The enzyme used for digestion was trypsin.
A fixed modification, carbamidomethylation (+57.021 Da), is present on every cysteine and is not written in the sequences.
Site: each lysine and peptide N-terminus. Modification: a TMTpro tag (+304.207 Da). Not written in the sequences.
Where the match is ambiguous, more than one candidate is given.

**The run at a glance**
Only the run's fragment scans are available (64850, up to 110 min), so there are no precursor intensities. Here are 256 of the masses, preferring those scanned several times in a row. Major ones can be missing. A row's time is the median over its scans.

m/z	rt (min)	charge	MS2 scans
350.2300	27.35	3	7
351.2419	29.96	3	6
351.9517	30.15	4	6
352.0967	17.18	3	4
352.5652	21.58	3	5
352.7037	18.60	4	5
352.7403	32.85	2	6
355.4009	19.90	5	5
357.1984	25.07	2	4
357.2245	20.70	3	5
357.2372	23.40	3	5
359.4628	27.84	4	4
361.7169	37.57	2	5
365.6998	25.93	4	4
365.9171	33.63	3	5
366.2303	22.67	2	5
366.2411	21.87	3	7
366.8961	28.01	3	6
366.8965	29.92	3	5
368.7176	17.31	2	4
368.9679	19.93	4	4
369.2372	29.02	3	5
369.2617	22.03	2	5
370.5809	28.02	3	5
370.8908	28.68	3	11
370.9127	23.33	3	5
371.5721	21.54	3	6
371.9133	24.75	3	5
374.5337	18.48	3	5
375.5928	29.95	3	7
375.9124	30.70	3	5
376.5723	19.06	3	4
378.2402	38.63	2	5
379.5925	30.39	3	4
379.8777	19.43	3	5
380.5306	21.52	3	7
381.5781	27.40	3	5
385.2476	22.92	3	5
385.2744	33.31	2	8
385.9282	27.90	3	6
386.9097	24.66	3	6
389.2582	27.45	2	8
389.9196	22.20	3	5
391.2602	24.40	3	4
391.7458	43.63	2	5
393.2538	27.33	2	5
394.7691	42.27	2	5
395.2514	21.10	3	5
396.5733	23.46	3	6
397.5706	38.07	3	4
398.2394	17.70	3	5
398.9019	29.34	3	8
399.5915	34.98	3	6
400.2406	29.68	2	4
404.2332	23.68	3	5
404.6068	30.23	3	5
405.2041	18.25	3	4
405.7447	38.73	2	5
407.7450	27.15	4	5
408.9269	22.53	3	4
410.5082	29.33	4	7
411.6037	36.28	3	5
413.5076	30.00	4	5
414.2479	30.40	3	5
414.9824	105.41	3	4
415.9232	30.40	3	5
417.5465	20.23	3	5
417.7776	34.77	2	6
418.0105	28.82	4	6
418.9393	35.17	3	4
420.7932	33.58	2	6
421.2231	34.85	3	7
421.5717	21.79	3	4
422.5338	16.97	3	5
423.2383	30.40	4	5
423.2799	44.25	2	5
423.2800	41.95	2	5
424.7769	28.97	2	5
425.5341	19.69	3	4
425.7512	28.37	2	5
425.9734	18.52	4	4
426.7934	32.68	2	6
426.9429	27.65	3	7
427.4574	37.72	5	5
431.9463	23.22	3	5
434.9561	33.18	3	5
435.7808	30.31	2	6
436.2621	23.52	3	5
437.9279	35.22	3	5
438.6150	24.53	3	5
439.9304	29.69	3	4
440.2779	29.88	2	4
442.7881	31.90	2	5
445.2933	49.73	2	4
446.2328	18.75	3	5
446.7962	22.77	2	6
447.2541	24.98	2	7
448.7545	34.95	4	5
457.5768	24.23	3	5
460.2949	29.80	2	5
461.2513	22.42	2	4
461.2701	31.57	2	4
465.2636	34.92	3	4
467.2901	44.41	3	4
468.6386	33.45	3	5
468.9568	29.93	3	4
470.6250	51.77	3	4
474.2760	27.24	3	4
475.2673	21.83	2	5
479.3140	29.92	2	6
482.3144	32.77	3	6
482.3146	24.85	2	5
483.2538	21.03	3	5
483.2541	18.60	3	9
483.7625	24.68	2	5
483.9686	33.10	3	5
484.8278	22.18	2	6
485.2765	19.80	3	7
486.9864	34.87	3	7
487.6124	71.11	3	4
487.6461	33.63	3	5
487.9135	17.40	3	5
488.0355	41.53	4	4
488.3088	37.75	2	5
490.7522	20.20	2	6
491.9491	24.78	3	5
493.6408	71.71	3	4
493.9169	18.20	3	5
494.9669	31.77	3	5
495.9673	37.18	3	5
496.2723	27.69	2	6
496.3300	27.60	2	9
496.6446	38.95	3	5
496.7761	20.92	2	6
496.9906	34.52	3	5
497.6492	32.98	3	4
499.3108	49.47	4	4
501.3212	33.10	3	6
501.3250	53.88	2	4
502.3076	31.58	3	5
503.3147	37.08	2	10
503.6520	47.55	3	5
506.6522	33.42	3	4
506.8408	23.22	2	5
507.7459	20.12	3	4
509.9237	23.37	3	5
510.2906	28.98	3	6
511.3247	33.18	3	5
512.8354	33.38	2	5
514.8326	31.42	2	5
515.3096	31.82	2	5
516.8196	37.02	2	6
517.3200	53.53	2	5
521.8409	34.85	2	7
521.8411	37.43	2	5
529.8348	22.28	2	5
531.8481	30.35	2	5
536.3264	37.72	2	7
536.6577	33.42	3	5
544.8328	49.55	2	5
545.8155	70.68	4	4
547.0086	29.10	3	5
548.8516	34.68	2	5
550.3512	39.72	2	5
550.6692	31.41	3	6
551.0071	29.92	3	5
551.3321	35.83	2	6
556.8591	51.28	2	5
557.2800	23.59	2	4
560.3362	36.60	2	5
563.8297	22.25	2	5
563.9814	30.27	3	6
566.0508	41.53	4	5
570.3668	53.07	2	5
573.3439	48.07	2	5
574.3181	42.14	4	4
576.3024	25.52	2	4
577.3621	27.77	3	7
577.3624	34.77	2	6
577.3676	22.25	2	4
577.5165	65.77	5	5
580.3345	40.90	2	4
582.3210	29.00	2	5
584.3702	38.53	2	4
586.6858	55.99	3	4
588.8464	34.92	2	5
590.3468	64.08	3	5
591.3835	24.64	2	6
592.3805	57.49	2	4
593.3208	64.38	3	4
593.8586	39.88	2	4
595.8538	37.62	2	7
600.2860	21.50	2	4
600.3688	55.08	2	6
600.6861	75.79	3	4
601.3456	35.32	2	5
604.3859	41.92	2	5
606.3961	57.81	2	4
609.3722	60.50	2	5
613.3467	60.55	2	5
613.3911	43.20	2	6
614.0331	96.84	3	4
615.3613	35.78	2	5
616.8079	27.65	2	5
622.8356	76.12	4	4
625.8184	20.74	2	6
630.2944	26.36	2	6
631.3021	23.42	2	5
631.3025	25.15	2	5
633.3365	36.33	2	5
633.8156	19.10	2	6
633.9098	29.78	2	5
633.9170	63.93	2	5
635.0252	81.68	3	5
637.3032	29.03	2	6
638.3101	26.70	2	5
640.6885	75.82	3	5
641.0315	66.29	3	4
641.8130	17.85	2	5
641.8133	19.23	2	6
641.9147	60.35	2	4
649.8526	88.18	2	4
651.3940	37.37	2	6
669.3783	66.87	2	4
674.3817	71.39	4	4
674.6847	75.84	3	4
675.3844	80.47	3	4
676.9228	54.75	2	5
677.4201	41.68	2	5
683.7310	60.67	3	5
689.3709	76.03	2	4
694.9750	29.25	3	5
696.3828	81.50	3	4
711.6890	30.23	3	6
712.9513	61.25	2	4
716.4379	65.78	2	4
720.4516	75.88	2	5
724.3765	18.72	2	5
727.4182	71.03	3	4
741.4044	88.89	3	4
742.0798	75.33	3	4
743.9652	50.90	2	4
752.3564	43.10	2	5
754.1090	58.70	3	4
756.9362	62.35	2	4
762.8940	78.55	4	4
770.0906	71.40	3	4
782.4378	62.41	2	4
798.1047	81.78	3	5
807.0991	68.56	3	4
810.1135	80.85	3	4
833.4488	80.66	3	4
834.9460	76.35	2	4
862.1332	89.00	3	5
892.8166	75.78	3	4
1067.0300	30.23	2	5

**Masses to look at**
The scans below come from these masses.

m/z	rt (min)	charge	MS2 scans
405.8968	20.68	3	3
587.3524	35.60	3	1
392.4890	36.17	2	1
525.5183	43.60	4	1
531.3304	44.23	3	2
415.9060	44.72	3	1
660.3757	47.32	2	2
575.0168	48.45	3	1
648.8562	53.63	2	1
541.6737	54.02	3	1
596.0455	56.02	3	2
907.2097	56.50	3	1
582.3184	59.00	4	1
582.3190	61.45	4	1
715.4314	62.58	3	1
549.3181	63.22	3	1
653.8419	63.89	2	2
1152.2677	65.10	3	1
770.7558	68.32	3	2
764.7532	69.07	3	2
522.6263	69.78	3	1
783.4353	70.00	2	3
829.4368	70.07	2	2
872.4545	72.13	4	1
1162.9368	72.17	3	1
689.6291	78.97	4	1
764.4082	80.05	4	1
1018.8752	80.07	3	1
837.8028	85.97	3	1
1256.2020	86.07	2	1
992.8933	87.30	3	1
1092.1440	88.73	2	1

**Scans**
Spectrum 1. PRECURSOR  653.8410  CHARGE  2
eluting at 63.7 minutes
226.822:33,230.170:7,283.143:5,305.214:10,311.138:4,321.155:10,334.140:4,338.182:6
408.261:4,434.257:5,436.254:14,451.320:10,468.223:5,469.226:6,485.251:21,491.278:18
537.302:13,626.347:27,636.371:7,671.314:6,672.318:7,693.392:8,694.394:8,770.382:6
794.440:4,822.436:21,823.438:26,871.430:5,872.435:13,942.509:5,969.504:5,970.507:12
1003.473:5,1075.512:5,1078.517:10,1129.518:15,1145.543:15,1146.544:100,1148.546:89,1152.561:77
Peak annotations: {"y2": 338.182, "y3": 485.251, "y5": 671.314, "y6": 770.382, "y7": 871.430, "b1": 436.254, "b2": 537.302, "b3": 636.371, "b4": 693.392, "b5": 822.436, "b6": 969.504, "y2-NH3": 321.155, "y3-NH3": 468.223, "a1": 408.261, "a5": 794.440, "internal GEF": 334.140, "tag ion": 305.214}
Rank 1: MTVGEFYR
Est. probability: 99%
Runners-up: none found

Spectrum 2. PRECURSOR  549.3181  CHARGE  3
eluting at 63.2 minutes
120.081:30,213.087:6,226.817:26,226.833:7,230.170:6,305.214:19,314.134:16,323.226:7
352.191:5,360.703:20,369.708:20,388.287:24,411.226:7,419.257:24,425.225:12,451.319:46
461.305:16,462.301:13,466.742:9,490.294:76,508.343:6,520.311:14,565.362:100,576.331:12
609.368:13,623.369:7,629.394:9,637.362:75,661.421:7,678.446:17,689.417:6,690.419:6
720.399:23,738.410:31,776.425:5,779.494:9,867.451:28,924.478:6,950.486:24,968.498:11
Peak annotations: {"y1": 451.319, "y2": 565.362, "y3": 678.446, "y4": 779.494, "b1": 419.257, "b2": 490.294, "b3": 637.362, "b4": 738.410, "b5": 867.451, "b6": 968.498, "y3-NH3": 661.421, "b4-H2O": 720.399, "b6-H2O": 950.486, "a2": 462.301, "a3": 609.368, "imm. F": 120.081, "tag ion": 305.214}
Rank 1: NAFTETLNK
Est. probability: 99%
Runners-up: none found

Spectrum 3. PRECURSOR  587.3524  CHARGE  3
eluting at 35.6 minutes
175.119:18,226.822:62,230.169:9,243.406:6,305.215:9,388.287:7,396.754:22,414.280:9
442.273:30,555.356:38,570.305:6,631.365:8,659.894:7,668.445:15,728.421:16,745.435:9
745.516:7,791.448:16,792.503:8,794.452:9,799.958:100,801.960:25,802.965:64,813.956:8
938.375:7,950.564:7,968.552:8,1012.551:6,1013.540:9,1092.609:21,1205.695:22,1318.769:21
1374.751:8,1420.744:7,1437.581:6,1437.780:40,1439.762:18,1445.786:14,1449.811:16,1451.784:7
Peak annotations: {"y1": 175.119, "y4": 792.503, "y4(2+)": 396.754, "y7": 1092.609, "y8": 1205.695, "y9": 1318.769, "y9(2+)": 659.894, "b1": 442.273, "b2": 555.356, "b3": 668.445, "b6": 968.552, "a1": 414.280, "tag ion": 305.215}
Rank 1: HIIGQDNAKR
Est. probability: 99%
Runners-up: none found

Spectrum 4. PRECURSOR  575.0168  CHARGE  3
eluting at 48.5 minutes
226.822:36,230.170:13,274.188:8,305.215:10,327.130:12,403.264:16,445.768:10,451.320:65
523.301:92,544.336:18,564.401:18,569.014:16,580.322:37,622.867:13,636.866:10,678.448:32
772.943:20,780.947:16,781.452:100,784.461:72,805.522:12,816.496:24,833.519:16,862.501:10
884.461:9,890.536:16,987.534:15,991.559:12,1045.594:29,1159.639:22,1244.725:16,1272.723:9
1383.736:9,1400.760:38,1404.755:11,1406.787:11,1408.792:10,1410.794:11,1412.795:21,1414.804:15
Peak annotations: {"y1": 451.320, "y2": 564.401, "y3": 678.448, "y5": 890.536, "y5(2+)": 445.768, "b5": 833.519, "b7": 1045.594, "b7(2+)": 523.301, "b8": 1159.639, "b8(2+)": 580.322, "b9": 1272.723, "b9(2+)": 636.866, "y9-H2O": 1244.725, "y9-H2O(2+)": 622.867, "b5-NH3": 816.496, "a5": 805.522, "precursor-H2O(3+)": 569.014, "internal PDN": 327.130, "tag ion": 305.215}
Rank 1: RITGTPDNLK
Est. probability: 99%
Runners-up: none found

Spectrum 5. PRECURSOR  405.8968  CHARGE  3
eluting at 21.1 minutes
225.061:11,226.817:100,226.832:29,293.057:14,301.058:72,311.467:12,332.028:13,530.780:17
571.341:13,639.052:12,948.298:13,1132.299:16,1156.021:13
Peak annotations: no assignments
Rank 1: unidentified

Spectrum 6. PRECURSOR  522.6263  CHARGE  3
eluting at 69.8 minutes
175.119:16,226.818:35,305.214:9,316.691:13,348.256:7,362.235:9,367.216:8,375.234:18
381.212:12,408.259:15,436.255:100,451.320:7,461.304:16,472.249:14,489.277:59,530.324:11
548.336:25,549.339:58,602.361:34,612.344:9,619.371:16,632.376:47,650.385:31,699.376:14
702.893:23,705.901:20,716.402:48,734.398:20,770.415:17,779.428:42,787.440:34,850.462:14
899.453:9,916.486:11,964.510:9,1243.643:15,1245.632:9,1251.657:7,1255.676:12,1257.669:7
Peak annotations: {"y1": 175.119, "y3": 375.234, "y4": 489.277, "y5": 602.361, "y6": 716.402, "y7": 787.440, "y8": 916.486, "b1": 436.255, "b2": 549.339, "b3": 650.385, "b4": 779.428, "b5": 850.462, "b6": 964.510, "y4-NH3": 472.249, "y6-NH3": 699.376, "y7-NH3": 770.415, "y8-NH3": 899.453, "b3-H2O": 632.376, "a1": 408.259, "tag ion": 305.214}
Rank 1: MLTEANLNSLR
Est. probability: 99%
Runners-up: none found

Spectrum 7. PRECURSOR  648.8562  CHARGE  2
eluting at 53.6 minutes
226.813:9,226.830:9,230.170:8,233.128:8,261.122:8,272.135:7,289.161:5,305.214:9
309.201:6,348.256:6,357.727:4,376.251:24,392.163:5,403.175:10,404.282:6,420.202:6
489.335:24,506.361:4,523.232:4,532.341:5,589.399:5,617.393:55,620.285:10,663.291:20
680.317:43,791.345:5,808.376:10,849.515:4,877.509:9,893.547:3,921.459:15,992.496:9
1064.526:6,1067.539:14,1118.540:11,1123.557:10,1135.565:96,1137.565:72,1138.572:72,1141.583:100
Peak annotations: {"y3": 289.161, "y4": 420.202, "y6": 680.317, "y7": 808.376, "y8": 921.459, "b1": 376.251, "b2": 489.335, "b3": 617.393, "b5": 877.509, "y3-NH3": 272.135, "y4-NH3": 403.175, "y6-NH3": 663.291, "y7-NH3": 791.345, "a1": 348.256, "a3": 589.399, "a5": 849.515, "internal PYM": 392.163, "tag ion": 305.214}
Rank 1: ALQPYMGGR
Est. probability: 99%
Runners-up: none found

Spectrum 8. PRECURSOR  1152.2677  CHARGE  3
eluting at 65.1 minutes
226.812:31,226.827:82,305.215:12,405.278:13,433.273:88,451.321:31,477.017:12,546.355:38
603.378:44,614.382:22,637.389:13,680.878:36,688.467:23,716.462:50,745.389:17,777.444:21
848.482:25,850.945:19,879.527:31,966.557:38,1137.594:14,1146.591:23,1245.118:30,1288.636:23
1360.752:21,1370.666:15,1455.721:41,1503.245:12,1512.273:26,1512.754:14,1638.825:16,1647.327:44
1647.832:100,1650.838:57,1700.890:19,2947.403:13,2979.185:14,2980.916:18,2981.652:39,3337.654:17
Peak annotations: {"y1": 451.321, "y2": 614.382, "y3": 777.444, "y4": 848.482, "y8": 1360.752, "y8(2+)": 680.878, "y11": 1700.890, "y11(2+)": 850.945, "y18(2+)": 1245.118, "y19(2+)": 1288.636, "b1": 433.273, "b2": 546.355, "b3": 603.378, "b4": 716.462, "b5": 879.527, "b6": 966.557, "y23-NH3(2+)": 1503.245, "a1": 405.278, "a4": 688.467, "precursor-NH3(3+)": 1146.591, "tag ion": 305.215}
Rank 1: QIGIYSPNGQQYTPQDREQVAYYK
Est. probability: 99%
Runners-up: none found

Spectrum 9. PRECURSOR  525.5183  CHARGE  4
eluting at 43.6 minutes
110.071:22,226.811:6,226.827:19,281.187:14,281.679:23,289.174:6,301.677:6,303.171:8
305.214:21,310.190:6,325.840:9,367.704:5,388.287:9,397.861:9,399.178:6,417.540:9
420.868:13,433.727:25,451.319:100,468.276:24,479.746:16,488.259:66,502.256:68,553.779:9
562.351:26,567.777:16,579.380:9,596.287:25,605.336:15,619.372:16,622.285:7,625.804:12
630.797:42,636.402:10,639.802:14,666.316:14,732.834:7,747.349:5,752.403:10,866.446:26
Peak annotations: no assignments
Rank 1: no peptide assigned

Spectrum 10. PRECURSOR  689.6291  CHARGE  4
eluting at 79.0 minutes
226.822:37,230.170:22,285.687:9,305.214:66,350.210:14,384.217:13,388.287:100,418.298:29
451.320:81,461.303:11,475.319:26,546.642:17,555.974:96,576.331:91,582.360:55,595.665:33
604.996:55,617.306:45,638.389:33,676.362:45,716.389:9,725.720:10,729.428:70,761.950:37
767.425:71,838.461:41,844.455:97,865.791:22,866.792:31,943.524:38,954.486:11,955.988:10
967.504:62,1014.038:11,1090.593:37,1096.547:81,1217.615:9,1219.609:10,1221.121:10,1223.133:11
Peak annotations: {"y1": 451.320, "y2": 582.360, "y3": 729.428, "y4": 844.455, "y5": 943.524, "y6": 1090.593, "y7(2+)": 761.950, "b1": 418.298, "b2": 475.319, "b3": 638.389, "b4": 767.425, "b5": 838.461, "b6": 967.504, "b7": 1096.547, "b8(2+)": 617.306, "b9(3+)": 555.974, "b10(3+)": 604.996, "b12(2+)": 1014.038, "b12(3+)": 676.362, "tag ion": 305.214}
Rank 1: LGYEAEEHKFVDFMK
Est. probability: 99%
Runners-up: none found

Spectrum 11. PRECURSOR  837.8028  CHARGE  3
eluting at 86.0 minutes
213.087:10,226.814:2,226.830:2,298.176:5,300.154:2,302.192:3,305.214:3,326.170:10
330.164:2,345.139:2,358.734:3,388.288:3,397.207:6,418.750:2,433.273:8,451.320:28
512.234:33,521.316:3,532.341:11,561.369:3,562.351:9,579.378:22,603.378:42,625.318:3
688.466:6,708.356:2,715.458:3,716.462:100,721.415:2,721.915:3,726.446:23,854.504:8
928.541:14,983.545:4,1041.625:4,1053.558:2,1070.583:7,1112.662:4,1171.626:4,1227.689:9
Peak annotations: {"y1": 451.320, "y2": 579.378, "y3": 726.446, "y4": 854.504, "y5": 983.545, "y6": 1070.583, "y7": 1171.626, "b1": 433.273, "b2": 532.341, "b3": 603.378, "b4": 716.462, "b6": 928.541, "b7": 1041.625, "b8": 1112.662, "b9": 1227.689, "y2-H2O": 561.369, "y2-NH3": 562.351, "y6-NH3": 1053.558, "a4": 688.466, "internal PD": 213.087, "internal DIA": 300.154, "internal IPD": 326.170, "internal DLT": 330.164, "internal SEQ": 345.139, "internal AIPD": 397.207, "internal PDIAD": 512.234, "internal PDIADL": 625.318, "tag ion": 305.214}
Rank 1: QVAIPDIADLTSEQFQK
Est. probability: 99%
Runners-up: none found

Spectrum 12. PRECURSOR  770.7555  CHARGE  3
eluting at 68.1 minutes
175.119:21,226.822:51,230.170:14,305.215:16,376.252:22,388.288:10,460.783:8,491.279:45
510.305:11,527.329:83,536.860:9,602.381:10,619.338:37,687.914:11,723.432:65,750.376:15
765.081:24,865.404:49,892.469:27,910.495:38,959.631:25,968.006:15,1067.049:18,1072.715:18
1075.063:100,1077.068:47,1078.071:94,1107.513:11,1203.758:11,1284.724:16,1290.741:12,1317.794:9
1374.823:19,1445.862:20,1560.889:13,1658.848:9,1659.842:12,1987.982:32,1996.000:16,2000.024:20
Peak annotations: {"y1": 175.119, "y5": 527.329, "y6": 959.631, "y7": 1072.715, "y7(2+)": 536.860, "y8": 1203.758, "y8(2+)": 602.381, "y9": 1317.794, "y10": 1374.823, "y10(2+)": 687.914, "y11": 1445.862, "y11(2+)": 723.432, "y12": 1560.889, "y15(2+)": 910.495, "y16(2+)": 968.006, "b1": 376.252, "b2": 491.279, "b4": 619.338, "b5": 750.376, "b6": 865.404, "b9": 1107.513, "b12(2+)": 892.469, "y5-NH3": 510.305, "precursor-NH3(3+)": 765.081, "tag ion": 305.215}
Rank 1: ADGAMDAGNMLKPALAR
Est. probability: 99%
Runners-up: none found

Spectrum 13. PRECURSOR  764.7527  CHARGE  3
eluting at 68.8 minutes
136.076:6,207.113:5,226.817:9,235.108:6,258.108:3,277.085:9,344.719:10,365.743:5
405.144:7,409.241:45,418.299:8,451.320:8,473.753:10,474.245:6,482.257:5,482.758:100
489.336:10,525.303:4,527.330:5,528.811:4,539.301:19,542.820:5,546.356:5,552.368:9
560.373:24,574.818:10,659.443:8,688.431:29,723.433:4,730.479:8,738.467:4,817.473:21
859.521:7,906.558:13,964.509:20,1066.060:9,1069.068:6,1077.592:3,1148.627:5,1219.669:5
Peak annotations: {"y5": 527.330, "y11(2+)": 723.433}
Rank 1: ADGAMD[Dehydrated]AGNMLKPALAR
Est. probability: 20%
Runners-up: AD[Dehydrated]GAMDAGNMLKPALAR, 20%; IQTM[Oxidation]DNQADRFVTK selected as M+1, 5%

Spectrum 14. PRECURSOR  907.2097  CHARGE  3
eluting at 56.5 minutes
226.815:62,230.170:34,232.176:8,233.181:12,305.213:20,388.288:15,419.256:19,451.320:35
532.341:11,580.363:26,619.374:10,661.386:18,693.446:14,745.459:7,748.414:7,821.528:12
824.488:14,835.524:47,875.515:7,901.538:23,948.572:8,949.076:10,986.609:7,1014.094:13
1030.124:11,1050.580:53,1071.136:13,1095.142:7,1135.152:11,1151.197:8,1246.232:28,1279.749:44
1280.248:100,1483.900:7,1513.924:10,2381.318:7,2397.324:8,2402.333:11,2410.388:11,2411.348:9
Peak annotations: {"y1": 451.320, "y2": 580.363, "y3": 693.446, "y4": 824.488, "y6": 1050.580, "y9(2+)": 986.609, "y10(2+)": 1030.124, "y12(2+)": 1151.197, "b1": 419.256, "b2": 532.341, "b3": 661.386, "b4": 748.414, "b6(2+)": 619.374, "b7(2+)": 835.524, "b9(2+)": 948.572, "b10(2+)": 1014.094, "b12(2+)": 1135.152, "precursor-NH3(3+)": 901.538, "tag ion": 305.213, "b9(2+) 13C": 949.076}
Rank 1: NLESGKKPEMIEK
Est. probability: 99%
Runners-up: none found

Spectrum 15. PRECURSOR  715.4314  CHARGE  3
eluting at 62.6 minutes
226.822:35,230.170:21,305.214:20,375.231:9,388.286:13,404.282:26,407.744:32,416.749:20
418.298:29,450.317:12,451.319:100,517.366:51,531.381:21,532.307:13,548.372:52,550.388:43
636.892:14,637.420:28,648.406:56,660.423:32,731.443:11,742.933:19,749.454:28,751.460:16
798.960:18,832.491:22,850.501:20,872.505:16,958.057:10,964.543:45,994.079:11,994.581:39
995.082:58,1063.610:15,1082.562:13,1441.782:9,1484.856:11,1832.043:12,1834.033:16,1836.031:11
Peak annotations: {"y1": 451.319, "y2": 548.372, "y5(2+)": 636.892, "y7": 1484.856, "y7(2+)": 742.933, "b1": 418.298, "b2": 531.381, "b3": 660.423, "b5": 872.505, "b8(2+)": 798.960, "tag ion": 305.214}
Rank 1: LIEPDYEKPK
Est. probability: 99%
Runners-up: none found
Probable co-eluting peptide: VIMTTNVSDENSVK, charge 3, m/z 715.73; its peaks: b2 517.366, y2 550.388, y3 637.420, b3 648.406, b4 749.454, y4 751.460, b5 850.501, b6 964.543, b7 1063.610, y7 1082.562

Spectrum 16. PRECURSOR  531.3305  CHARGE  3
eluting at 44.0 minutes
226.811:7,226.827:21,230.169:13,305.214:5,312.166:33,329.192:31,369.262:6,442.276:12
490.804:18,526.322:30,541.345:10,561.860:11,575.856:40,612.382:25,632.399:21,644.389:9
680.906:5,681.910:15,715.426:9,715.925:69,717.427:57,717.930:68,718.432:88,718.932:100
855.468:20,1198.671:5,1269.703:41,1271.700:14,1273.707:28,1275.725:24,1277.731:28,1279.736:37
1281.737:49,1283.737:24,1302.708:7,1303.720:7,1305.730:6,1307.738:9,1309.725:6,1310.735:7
Peak annotations: {"y3": 329.192, "y4": 442.276, "y5": 541.345, "y6": 612.382, "y8": 855.468, "b1(2+)": 369.262, "b3(2+)": 490.804, "b4(2+)": 526.322, "b5(2+)": 575.856, "b6(2+)": 632.399, "y3-NH3": 312.166, "tag ion": 305.214}
Rank 1: KNEAVLPGR
Est. probability: 99%
Runners-up: none found

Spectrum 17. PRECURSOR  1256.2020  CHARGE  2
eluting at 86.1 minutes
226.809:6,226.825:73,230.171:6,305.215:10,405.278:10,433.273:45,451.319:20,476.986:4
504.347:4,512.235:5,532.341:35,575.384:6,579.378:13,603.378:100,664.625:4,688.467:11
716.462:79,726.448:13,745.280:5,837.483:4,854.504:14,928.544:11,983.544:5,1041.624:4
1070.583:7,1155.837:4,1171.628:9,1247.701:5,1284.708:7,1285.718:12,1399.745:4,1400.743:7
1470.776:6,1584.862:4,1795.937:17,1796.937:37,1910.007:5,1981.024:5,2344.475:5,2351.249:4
The same neutral mass as scan 11, at another charge and at about the same time. Recurring here: scan 11's b7, y1, y2, y3, y4, y5, y6 and y7.
Peak annotations: {"y1": 451.319, "y2": 579.378, "y3": 726.448, "y4": 854.504, "y5": 983.544, "y6": 1070.583, "y7": 1171.628, "y8": 1284.708, "y9": 1399.745, "y10": 1470.776, "y13": 1795.937, "b1": 433.273, "b2": 532.341, "b3": 603.378, "b4": 716.462, "b6": 928.544, "b7": 1041.624, "y4-NH3": 837.483, "a1": 405.278, "a2": 504.347, "a3": 575.384, "a4": 688.467, "internal PDIAD": 512.235, "tag ion": 305.215}
Rank 1: QVAIPDIADLTSEQFQK
Est. probability: 99%
Runners-up: none found

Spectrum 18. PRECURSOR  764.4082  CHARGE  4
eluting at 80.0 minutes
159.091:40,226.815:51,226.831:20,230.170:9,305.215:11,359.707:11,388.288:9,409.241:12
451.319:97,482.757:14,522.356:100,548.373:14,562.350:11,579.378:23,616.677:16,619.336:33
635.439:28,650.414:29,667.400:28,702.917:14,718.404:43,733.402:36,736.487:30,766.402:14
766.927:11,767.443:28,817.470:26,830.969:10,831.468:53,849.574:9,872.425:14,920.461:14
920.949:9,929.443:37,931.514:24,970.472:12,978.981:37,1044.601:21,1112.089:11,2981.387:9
Peak annotations: {"y1": 451.319, "y2": 522.356, "y3": 635.439, "y4": 736.487, "y5": 849.574, "b3": 619.336, "b4": 718.404, "b5": 817.470, "b6": 931.514, "b7": 1044.601, "imm. W": 159.091, "tag ion": 305.215}
Rank 1: GEQVVNIGSQDMNDEVWLTLAK
Est. probability: 90%
Runners-up: none found

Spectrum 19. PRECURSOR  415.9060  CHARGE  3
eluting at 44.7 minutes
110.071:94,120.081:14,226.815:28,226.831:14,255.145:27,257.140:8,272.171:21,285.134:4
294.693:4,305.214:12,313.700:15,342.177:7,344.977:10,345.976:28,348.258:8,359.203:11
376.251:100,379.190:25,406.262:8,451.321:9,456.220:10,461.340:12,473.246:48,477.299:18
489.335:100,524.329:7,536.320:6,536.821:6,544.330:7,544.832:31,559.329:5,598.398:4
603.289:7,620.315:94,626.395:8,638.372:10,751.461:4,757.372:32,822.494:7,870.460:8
Peak annotations: {"y2": 272.171, "y3": 359.203, "y4": 473.246, "y5": 620.315, "y6": 757.372, "y6(2+)": 379.190, "y7": 870.460, "b1": 376.251, "b2": 489.335, "b3": 626.395, "b3(2+)": 313.700, "y2-NH3": 255.145, "y3-NH3": 342.177, "y4-NH3": 456.220, "y5-NH3": 603.289, "a1": 348.258, "a2": 461.340, "a3": 598.398, "internal HF-CO": 257.140, "internal HF": 285.134, "imm. H": 110.071, "imm. F": 120.081, "tag ion": 305.214}
Rank 1: AIHFNSPR
Est. probability: 99%
Runners-up: none found

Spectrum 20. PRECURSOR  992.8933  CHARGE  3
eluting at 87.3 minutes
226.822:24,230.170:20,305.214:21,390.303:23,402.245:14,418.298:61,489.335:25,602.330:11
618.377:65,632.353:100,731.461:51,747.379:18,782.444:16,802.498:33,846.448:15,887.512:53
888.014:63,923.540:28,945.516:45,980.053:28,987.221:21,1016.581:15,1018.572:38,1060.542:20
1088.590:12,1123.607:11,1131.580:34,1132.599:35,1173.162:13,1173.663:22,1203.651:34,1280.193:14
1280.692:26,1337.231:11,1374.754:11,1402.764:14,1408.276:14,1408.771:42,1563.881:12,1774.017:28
Peak annotations: {"y3": 402.245, "y5": 632.353, "y6": 747.379, "y7": 846.448, "y8": 945.516, "y9": 1060.542, "y10": 1131.580, "y11": 1563.881, "y11(2+)": 782.444, "y13": 1774.017, "y13(2+)": 887.512, "y15(2+)": 980.053, "y18(2+)": 1123.607, "y21(2+)": 1280.193, "b1": 418.298, "b2": 489.335, "b3": 618.377, "b4": 731.461, "b5": 802.498, "b7": 1018.572, "b9": 1203.651, "b12(2+)": 923.540, "b14(2+)": 1016.581, "b17(2+)": 1173.162, "a1": 390.303, "precursor-NH3(3+)": 987.221, "tag ion": 305.214, "y13(2+) 13C": 888.014, "b17(2+) 13C": 1173.663, "y21(2+) 13C": 1280.692}
Rank 1: IAEIATDNAPIKADVVDMVINR
Est. probability: 99%
Runners-up: none found

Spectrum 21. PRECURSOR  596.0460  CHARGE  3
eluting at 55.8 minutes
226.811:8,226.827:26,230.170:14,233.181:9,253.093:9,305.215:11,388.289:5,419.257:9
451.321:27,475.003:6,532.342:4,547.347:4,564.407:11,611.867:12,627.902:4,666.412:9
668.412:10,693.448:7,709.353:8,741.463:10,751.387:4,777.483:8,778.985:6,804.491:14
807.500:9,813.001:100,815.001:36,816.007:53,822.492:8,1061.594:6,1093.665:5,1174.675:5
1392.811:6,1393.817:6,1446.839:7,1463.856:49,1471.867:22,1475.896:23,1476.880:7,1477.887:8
Peak annotations: {"y1": 451.321, "y2": 564.407, "y3": 693.448, "y4": 822.492, "y5(2+)": 627.902, "b1": 419.257, "b2": 532.342, "b4(2+)": 547.347, "b5(2+)": 611.867, "b6(2+)": 668.412, "tag ion": 305.215}
Rank 1: NLKEEIK
Est. probability: 99%
Runners-up: none found

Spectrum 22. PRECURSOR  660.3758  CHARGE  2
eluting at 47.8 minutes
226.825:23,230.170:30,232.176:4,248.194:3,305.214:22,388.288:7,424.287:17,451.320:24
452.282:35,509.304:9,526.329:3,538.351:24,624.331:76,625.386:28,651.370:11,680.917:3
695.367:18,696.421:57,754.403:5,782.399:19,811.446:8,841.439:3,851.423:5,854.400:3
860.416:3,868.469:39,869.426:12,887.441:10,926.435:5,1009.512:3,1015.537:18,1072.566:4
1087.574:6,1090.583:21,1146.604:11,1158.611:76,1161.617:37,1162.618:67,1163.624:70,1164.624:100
Peak annotations: {"y1": 451.320, "y2": 538.351, "y3": 625.386, "y4": 696.421, "y5": 811.446, "y6": 868.469, "b1": 452.282, "b2": 509.304, "b3": 624.331, "b4": 695.367, "b5": 782.399, "b6": 869.426, "b6-H2O": 851.423, "a1": 424.287, "a5": 754.403, "a6": 841.439, "precursor-H2O(2+)": 651.370, "tag ion": 305.214}
Rank 1: FGDASSK
Est. probability: 99%
Runners-up: none found

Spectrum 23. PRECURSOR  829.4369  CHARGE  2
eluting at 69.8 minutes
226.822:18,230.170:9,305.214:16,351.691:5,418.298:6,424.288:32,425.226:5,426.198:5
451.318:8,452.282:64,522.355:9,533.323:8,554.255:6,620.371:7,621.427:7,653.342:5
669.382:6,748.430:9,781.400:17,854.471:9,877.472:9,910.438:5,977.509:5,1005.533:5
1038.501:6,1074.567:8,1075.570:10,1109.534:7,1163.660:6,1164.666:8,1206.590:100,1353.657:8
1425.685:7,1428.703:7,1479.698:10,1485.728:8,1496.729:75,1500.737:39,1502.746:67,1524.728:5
Peak annotations: {"y5": 653.342, "y6": 781.400, "y7": 910.438, "y8": 1038.501, "y9": 1109.534, "y10": 1206.590, "b1": 452.282, "b3": 620.371, "b4": 748.430, "b5": 877.472, "b6": 1005.533, "a1": 424.288, "internal PAQE": 426.198, "internal PAQEQ": 554.255, "tag ion": 305.214}
Rank 1: FPAQEQMTFVR
Est. probability: 99%
Runners-up: none found

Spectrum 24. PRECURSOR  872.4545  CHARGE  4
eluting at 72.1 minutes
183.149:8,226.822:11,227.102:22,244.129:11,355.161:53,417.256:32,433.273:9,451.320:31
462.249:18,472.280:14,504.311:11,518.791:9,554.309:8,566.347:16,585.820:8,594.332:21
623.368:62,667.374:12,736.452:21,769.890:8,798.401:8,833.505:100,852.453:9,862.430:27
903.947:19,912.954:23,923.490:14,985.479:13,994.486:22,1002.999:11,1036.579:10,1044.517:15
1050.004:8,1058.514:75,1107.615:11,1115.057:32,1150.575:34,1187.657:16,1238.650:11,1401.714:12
Peak annotations: {"y1": 451.320, "y2": 566.347, "y3": 623.368, "y4": 736.452, "y5": 833.505, "y5(2+)": 417.256, "y8": 1187.657, "y8(2+)": 594.332, "b1": 433.273, "b2": 504.311, "b3": 667.374, "b5": 852.453, "b6": 923.490, "b7": 1036.579, "b8": 1107.615, "b9": 1238.650, "b10": 1401.714, "b11(2+)": 769.890, "b12(2+)": 798.401, "b13(2+)": 862.430, "b14(2+)": 912.954, "b15(2+)": 994.486, "b16(2+)": 1058.514, "b17(2+)": 1115.057, "b18(2+)": 1150.575, "y6-H2O(2+)": 472.280, "y8-NH3(2+)": 585.820, "b14-H2O(2+)": 903.947, "b15-H2O(2+)": 985.479, "b16-NH3(2+)": 1050.004, "internal PE": 227.102, "internal PEQ": 355.161}
Rank 1: QAYGQALAMYHGQTYQIAPEQPLGDK
Est. probability: 99%
Runners-up: none found

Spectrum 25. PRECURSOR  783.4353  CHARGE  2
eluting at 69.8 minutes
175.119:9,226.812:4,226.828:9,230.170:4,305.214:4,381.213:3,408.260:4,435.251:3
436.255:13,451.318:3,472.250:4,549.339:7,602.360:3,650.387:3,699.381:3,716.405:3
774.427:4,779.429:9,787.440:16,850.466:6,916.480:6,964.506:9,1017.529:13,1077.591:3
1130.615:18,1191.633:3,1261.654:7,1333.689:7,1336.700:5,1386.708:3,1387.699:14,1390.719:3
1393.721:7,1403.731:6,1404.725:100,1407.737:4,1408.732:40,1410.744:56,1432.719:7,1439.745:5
Same neutral mass as scan 6, at another charge and at about the same time. Shared peaks include that scan's b4, b5, b6, y1, y5, y6, y7 and y8.
Peak annotations: {"y1": 175.119, "y5": 602.360, "y6": 716.405, "y7": 787.440, "y8": 916.480, "y9": 1017.529, "y10": 1130.615, "b1": 436.255, "b2": 549.339, "b3": 650.387, "b4": 779.429, "b5": 850.466, "b6": 964.506, "b7": 1077.591, "b8": 1191.633, "y4-NH3": 472.250, "y6-NH3": 699.381, "a1": 408.260, "precursor-H2O(2+)": 774.427, "tag ion": 305.214}
Rank 1: MLTEANLNSLR
Est. probability: 99%
Runners-up: none found

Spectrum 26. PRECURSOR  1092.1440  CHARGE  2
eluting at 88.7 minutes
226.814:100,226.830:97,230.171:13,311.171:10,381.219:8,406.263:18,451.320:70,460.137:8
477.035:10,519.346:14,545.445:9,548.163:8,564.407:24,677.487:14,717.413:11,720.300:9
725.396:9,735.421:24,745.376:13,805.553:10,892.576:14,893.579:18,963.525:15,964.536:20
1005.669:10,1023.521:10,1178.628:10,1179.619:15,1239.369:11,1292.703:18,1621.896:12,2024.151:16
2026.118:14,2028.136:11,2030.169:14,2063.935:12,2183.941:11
Peak annotations: {"y1": 451.320, "y2": 564.407, "y3": 677.487, "y4": 805.553, "y5": 892.576, "y6": 1005.669, "b1": 406.263, "b2": 519.346, "b4": 735.421, "b6": 963.525, "b8": 1178.628, "b4-H2O": 717.413}
Rank 1: TISEIDSQISQLIK
Est. probability: 99%
Runners-up: none found

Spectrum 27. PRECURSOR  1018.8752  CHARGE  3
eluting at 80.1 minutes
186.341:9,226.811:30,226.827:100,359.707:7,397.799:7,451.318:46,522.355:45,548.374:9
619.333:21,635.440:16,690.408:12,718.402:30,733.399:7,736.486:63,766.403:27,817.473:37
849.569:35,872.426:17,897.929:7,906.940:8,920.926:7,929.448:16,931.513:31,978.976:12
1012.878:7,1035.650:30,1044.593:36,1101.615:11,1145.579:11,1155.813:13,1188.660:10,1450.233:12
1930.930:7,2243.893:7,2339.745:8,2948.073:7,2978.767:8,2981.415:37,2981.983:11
The same neutral mass as scan 18, in a different charge state and at about the same time. Shared peaks include that scan's b5, b6, b7, y1, y2, y3, y4 and y5.
Peak annotations: {"y1": 451.318, "y2": 522.355, "y3": 635.440, "y4": 736.486, "y5": 849.569, "y6": 1035.650, "b3": 619.333, "b4": 718.402, "b5": 817.473, "b6": 931.513, "b7": 1044.593, "b8": 1101.615, "b9": 1188.660, "a4": 690.408}
Rank 1: GEQVVNIGSQDMNDEVWLTLAK
Est. probability: 99%
Runners-up: none found

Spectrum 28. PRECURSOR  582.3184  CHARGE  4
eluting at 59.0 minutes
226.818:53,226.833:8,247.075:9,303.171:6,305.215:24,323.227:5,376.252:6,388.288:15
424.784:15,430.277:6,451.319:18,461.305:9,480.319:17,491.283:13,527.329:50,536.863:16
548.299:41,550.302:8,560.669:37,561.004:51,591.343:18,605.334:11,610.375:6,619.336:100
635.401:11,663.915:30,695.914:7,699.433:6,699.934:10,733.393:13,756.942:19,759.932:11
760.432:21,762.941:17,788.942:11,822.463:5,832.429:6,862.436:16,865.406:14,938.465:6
Against scan 12, the neutral mass is about 16.00 Da heavier. Shared peaks include that scan's b1, b2, b4, b6, y5 and y7(2+). Moved by the same mass, divided by the ion's charge: that scan's y8(2+) to 610.375, y10(2+) to 695.914.
Peak annotations: {"y4": 430.277, "y5": 527.329, "y6(2+)": 480.319, "y7(2+)": 536.863, "y8(2+)": 610.375, "y10(2+)": 695.914, "y12(2+)": 788.942, "b1": 376.252, "b2": 491.283, "b3": 548.299, "b4": 619.336, "b6": 865.406, "y10-CH4SO(2+)": 663.915, "y12-CH4SO(2+)": 756.942, "a4": 591.343, "tag ion": 305.215}
Rank 1: ADGAMDAGNM[Oxidation]LKPALAR
Est. probability: 99%
Runners-up: none found

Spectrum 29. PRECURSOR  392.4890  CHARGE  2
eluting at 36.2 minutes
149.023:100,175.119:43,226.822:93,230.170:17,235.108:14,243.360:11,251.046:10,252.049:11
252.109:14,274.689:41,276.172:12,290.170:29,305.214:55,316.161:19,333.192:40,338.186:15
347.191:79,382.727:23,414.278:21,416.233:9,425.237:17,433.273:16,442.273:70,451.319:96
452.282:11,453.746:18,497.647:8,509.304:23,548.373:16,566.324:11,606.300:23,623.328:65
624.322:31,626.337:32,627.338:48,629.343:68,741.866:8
Peak annotations: no assignments
Rank 1: not identified

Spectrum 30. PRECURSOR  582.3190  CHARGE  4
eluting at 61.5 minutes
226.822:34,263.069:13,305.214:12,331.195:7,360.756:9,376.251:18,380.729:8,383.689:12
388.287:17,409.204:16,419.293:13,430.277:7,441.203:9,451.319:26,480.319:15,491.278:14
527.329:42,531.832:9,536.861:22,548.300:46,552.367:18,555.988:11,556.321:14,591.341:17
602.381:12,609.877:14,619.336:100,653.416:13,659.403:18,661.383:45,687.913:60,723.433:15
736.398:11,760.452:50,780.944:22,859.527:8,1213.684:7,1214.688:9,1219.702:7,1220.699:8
The same precursor as scan 28, but 2 min later. A modification may sit on another residue here, which would move the fragments between the two sites. The peaks in common include scan 28's b1, b2, b3, b4, y4, y5, y6(2+) and y7(2+).
Peak annotations: {"y4": 430.277, "y5": 527.329, "y6(2+)": 480.319, "y7(2+)": 536.861, "y8(2+)": 602.381, "y9(2+)": 659.403, "y10(2+)": 687.913, "y11(2+)": 723.433, "y12(2+)": 780.944, "b1": 376.251, "b2": 491.278, "b3": 548.300, "b4": 619.336, "a4": 591.341, "internal M[Oxidation]D": 263.069, "tag ion": 305.214}
Rank 1: ADGAM[Oxidation]DAGNMLKPALAR
Est. probability: 99%
Runners-up: none found

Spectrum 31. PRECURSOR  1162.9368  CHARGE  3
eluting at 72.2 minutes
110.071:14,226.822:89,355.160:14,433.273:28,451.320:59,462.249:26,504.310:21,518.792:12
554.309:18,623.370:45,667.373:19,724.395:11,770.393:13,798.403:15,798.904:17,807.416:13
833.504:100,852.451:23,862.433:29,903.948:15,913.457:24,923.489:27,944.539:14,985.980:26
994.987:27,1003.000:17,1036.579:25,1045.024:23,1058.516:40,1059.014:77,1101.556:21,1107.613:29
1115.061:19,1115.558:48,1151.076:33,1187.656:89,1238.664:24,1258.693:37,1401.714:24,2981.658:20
The same neutral mass as scan 24, in a different charge state and at about the same time. Shared peaks include that scan's b12(2+), b13(2+), b16(2+), b17(2+), y1, y3, y5 and y8.
Peak annotations: {"y1": 451.320, "y3": 623.370, "y5": 833.504, "y8": 1187.656, "y9": 1258.693, "b1": 433.273, "b2": 504.310, "b3": 667.373, "b4": 724.395, "b5": 852.451, "b6": 923.489, "b7": 1036.579, "b8": 1107.613, "b9": 1238.664, "b10": 1401.714, "b12(2+)": 798.403, "b13(2+)": 862.433, "b16(2+)": 1058.516, "b17(2+)": 1115.061, "y6-NH3": 944.539, "b14-H2O(2+)": 903.948, "b15-NH3(2+)": 985.980, "internal PEQ": 355.160, "imm. H": 110.071, "b12(2+) 13C": 798.904, "b16(2+) 13C": 1059.014, "b17(2+) 13C": 1115.558}
Rank 1: QAYGQALAMYHGQTYQIAPEQPLGDK
Est. probability: 99%
Runners-up: none found

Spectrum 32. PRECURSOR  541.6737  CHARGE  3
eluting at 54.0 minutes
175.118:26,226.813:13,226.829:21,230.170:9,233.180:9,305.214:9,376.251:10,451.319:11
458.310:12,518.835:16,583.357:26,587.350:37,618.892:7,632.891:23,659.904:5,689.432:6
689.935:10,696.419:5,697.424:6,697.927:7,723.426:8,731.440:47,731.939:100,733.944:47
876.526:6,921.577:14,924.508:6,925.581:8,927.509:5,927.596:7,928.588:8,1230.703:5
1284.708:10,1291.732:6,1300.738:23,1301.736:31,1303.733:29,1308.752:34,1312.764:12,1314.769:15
Peak annotations: {"y1": 175.118, "y4": 458.310, "y5": 587.350, "b1": 376.251, "b4(2+)": 518.835, "b5(2+)": 583.357, "b6(2+)": 632.891, "b7(2+)": 689.432, "tag ion": 305.214, "b7(2+) 13C": 689.935}
Rank 1: ALKDEVIAR
Est. probability: 99%
Runners-up: none found

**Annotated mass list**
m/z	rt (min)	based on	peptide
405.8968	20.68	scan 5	unknown
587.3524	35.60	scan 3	HIIGQDNAKR
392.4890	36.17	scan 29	unknown
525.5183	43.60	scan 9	unknown
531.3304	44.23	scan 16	KNEAVLPGR
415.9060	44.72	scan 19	AIHFNSPR
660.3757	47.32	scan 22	FGDASSK
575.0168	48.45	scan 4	RITGTPDNLK
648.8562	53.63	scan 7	ALQPYMGGR
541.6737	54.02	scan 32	ALKDEVIAR
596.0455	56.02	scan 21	NLKEEIK
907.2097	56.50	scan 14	NLESGKKPEMIEK
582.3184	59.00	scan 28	ADGAMDAGNM[Oxidation]LKPALAR
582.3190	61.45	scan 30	ADGAM[Oxidation]DAGNMLKPALAR
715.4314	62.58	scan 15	LIEPDYEKPK
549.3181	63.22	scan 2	NAFTETLNK
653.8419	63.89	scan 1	MTVGEFYR
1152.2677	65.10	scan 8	QIGIYSPNGQQYTPQDREQVAYYK
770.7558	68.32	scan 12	ADGAMDAGNMLKPALAR
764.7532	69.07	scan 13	ADGAMD[Dehydrated]AGNMLKPALAR (only a guess)
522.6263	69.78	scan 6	MLTEANLNSLR
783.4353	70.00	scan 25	MLTEANLNSLR
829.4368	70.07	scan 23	FPAQEQMTFVR
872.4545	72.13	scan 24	QAYGQALAMYHGQTYQIAPEQPLGDK
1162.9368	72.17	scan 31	QAYGQALAMYHGQTYQIAPEQPLGDK
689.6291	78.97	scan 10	LGYEAEEHKFVDFMK
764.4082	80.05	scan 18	GEQVVNIGSQDMNDEVWLTLAK
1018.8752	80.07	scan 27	GEQVVNIGSQDMNDEVWLTLAK
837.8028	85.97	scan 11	QVAIPDIADLTSEQFQK
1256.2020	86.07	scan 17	QVAIPDIADLTSEQFQK
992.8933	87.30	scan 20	IAEIATDNAPIKADVVDMVINR
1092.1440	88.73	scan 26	TISEIDSQISQLIK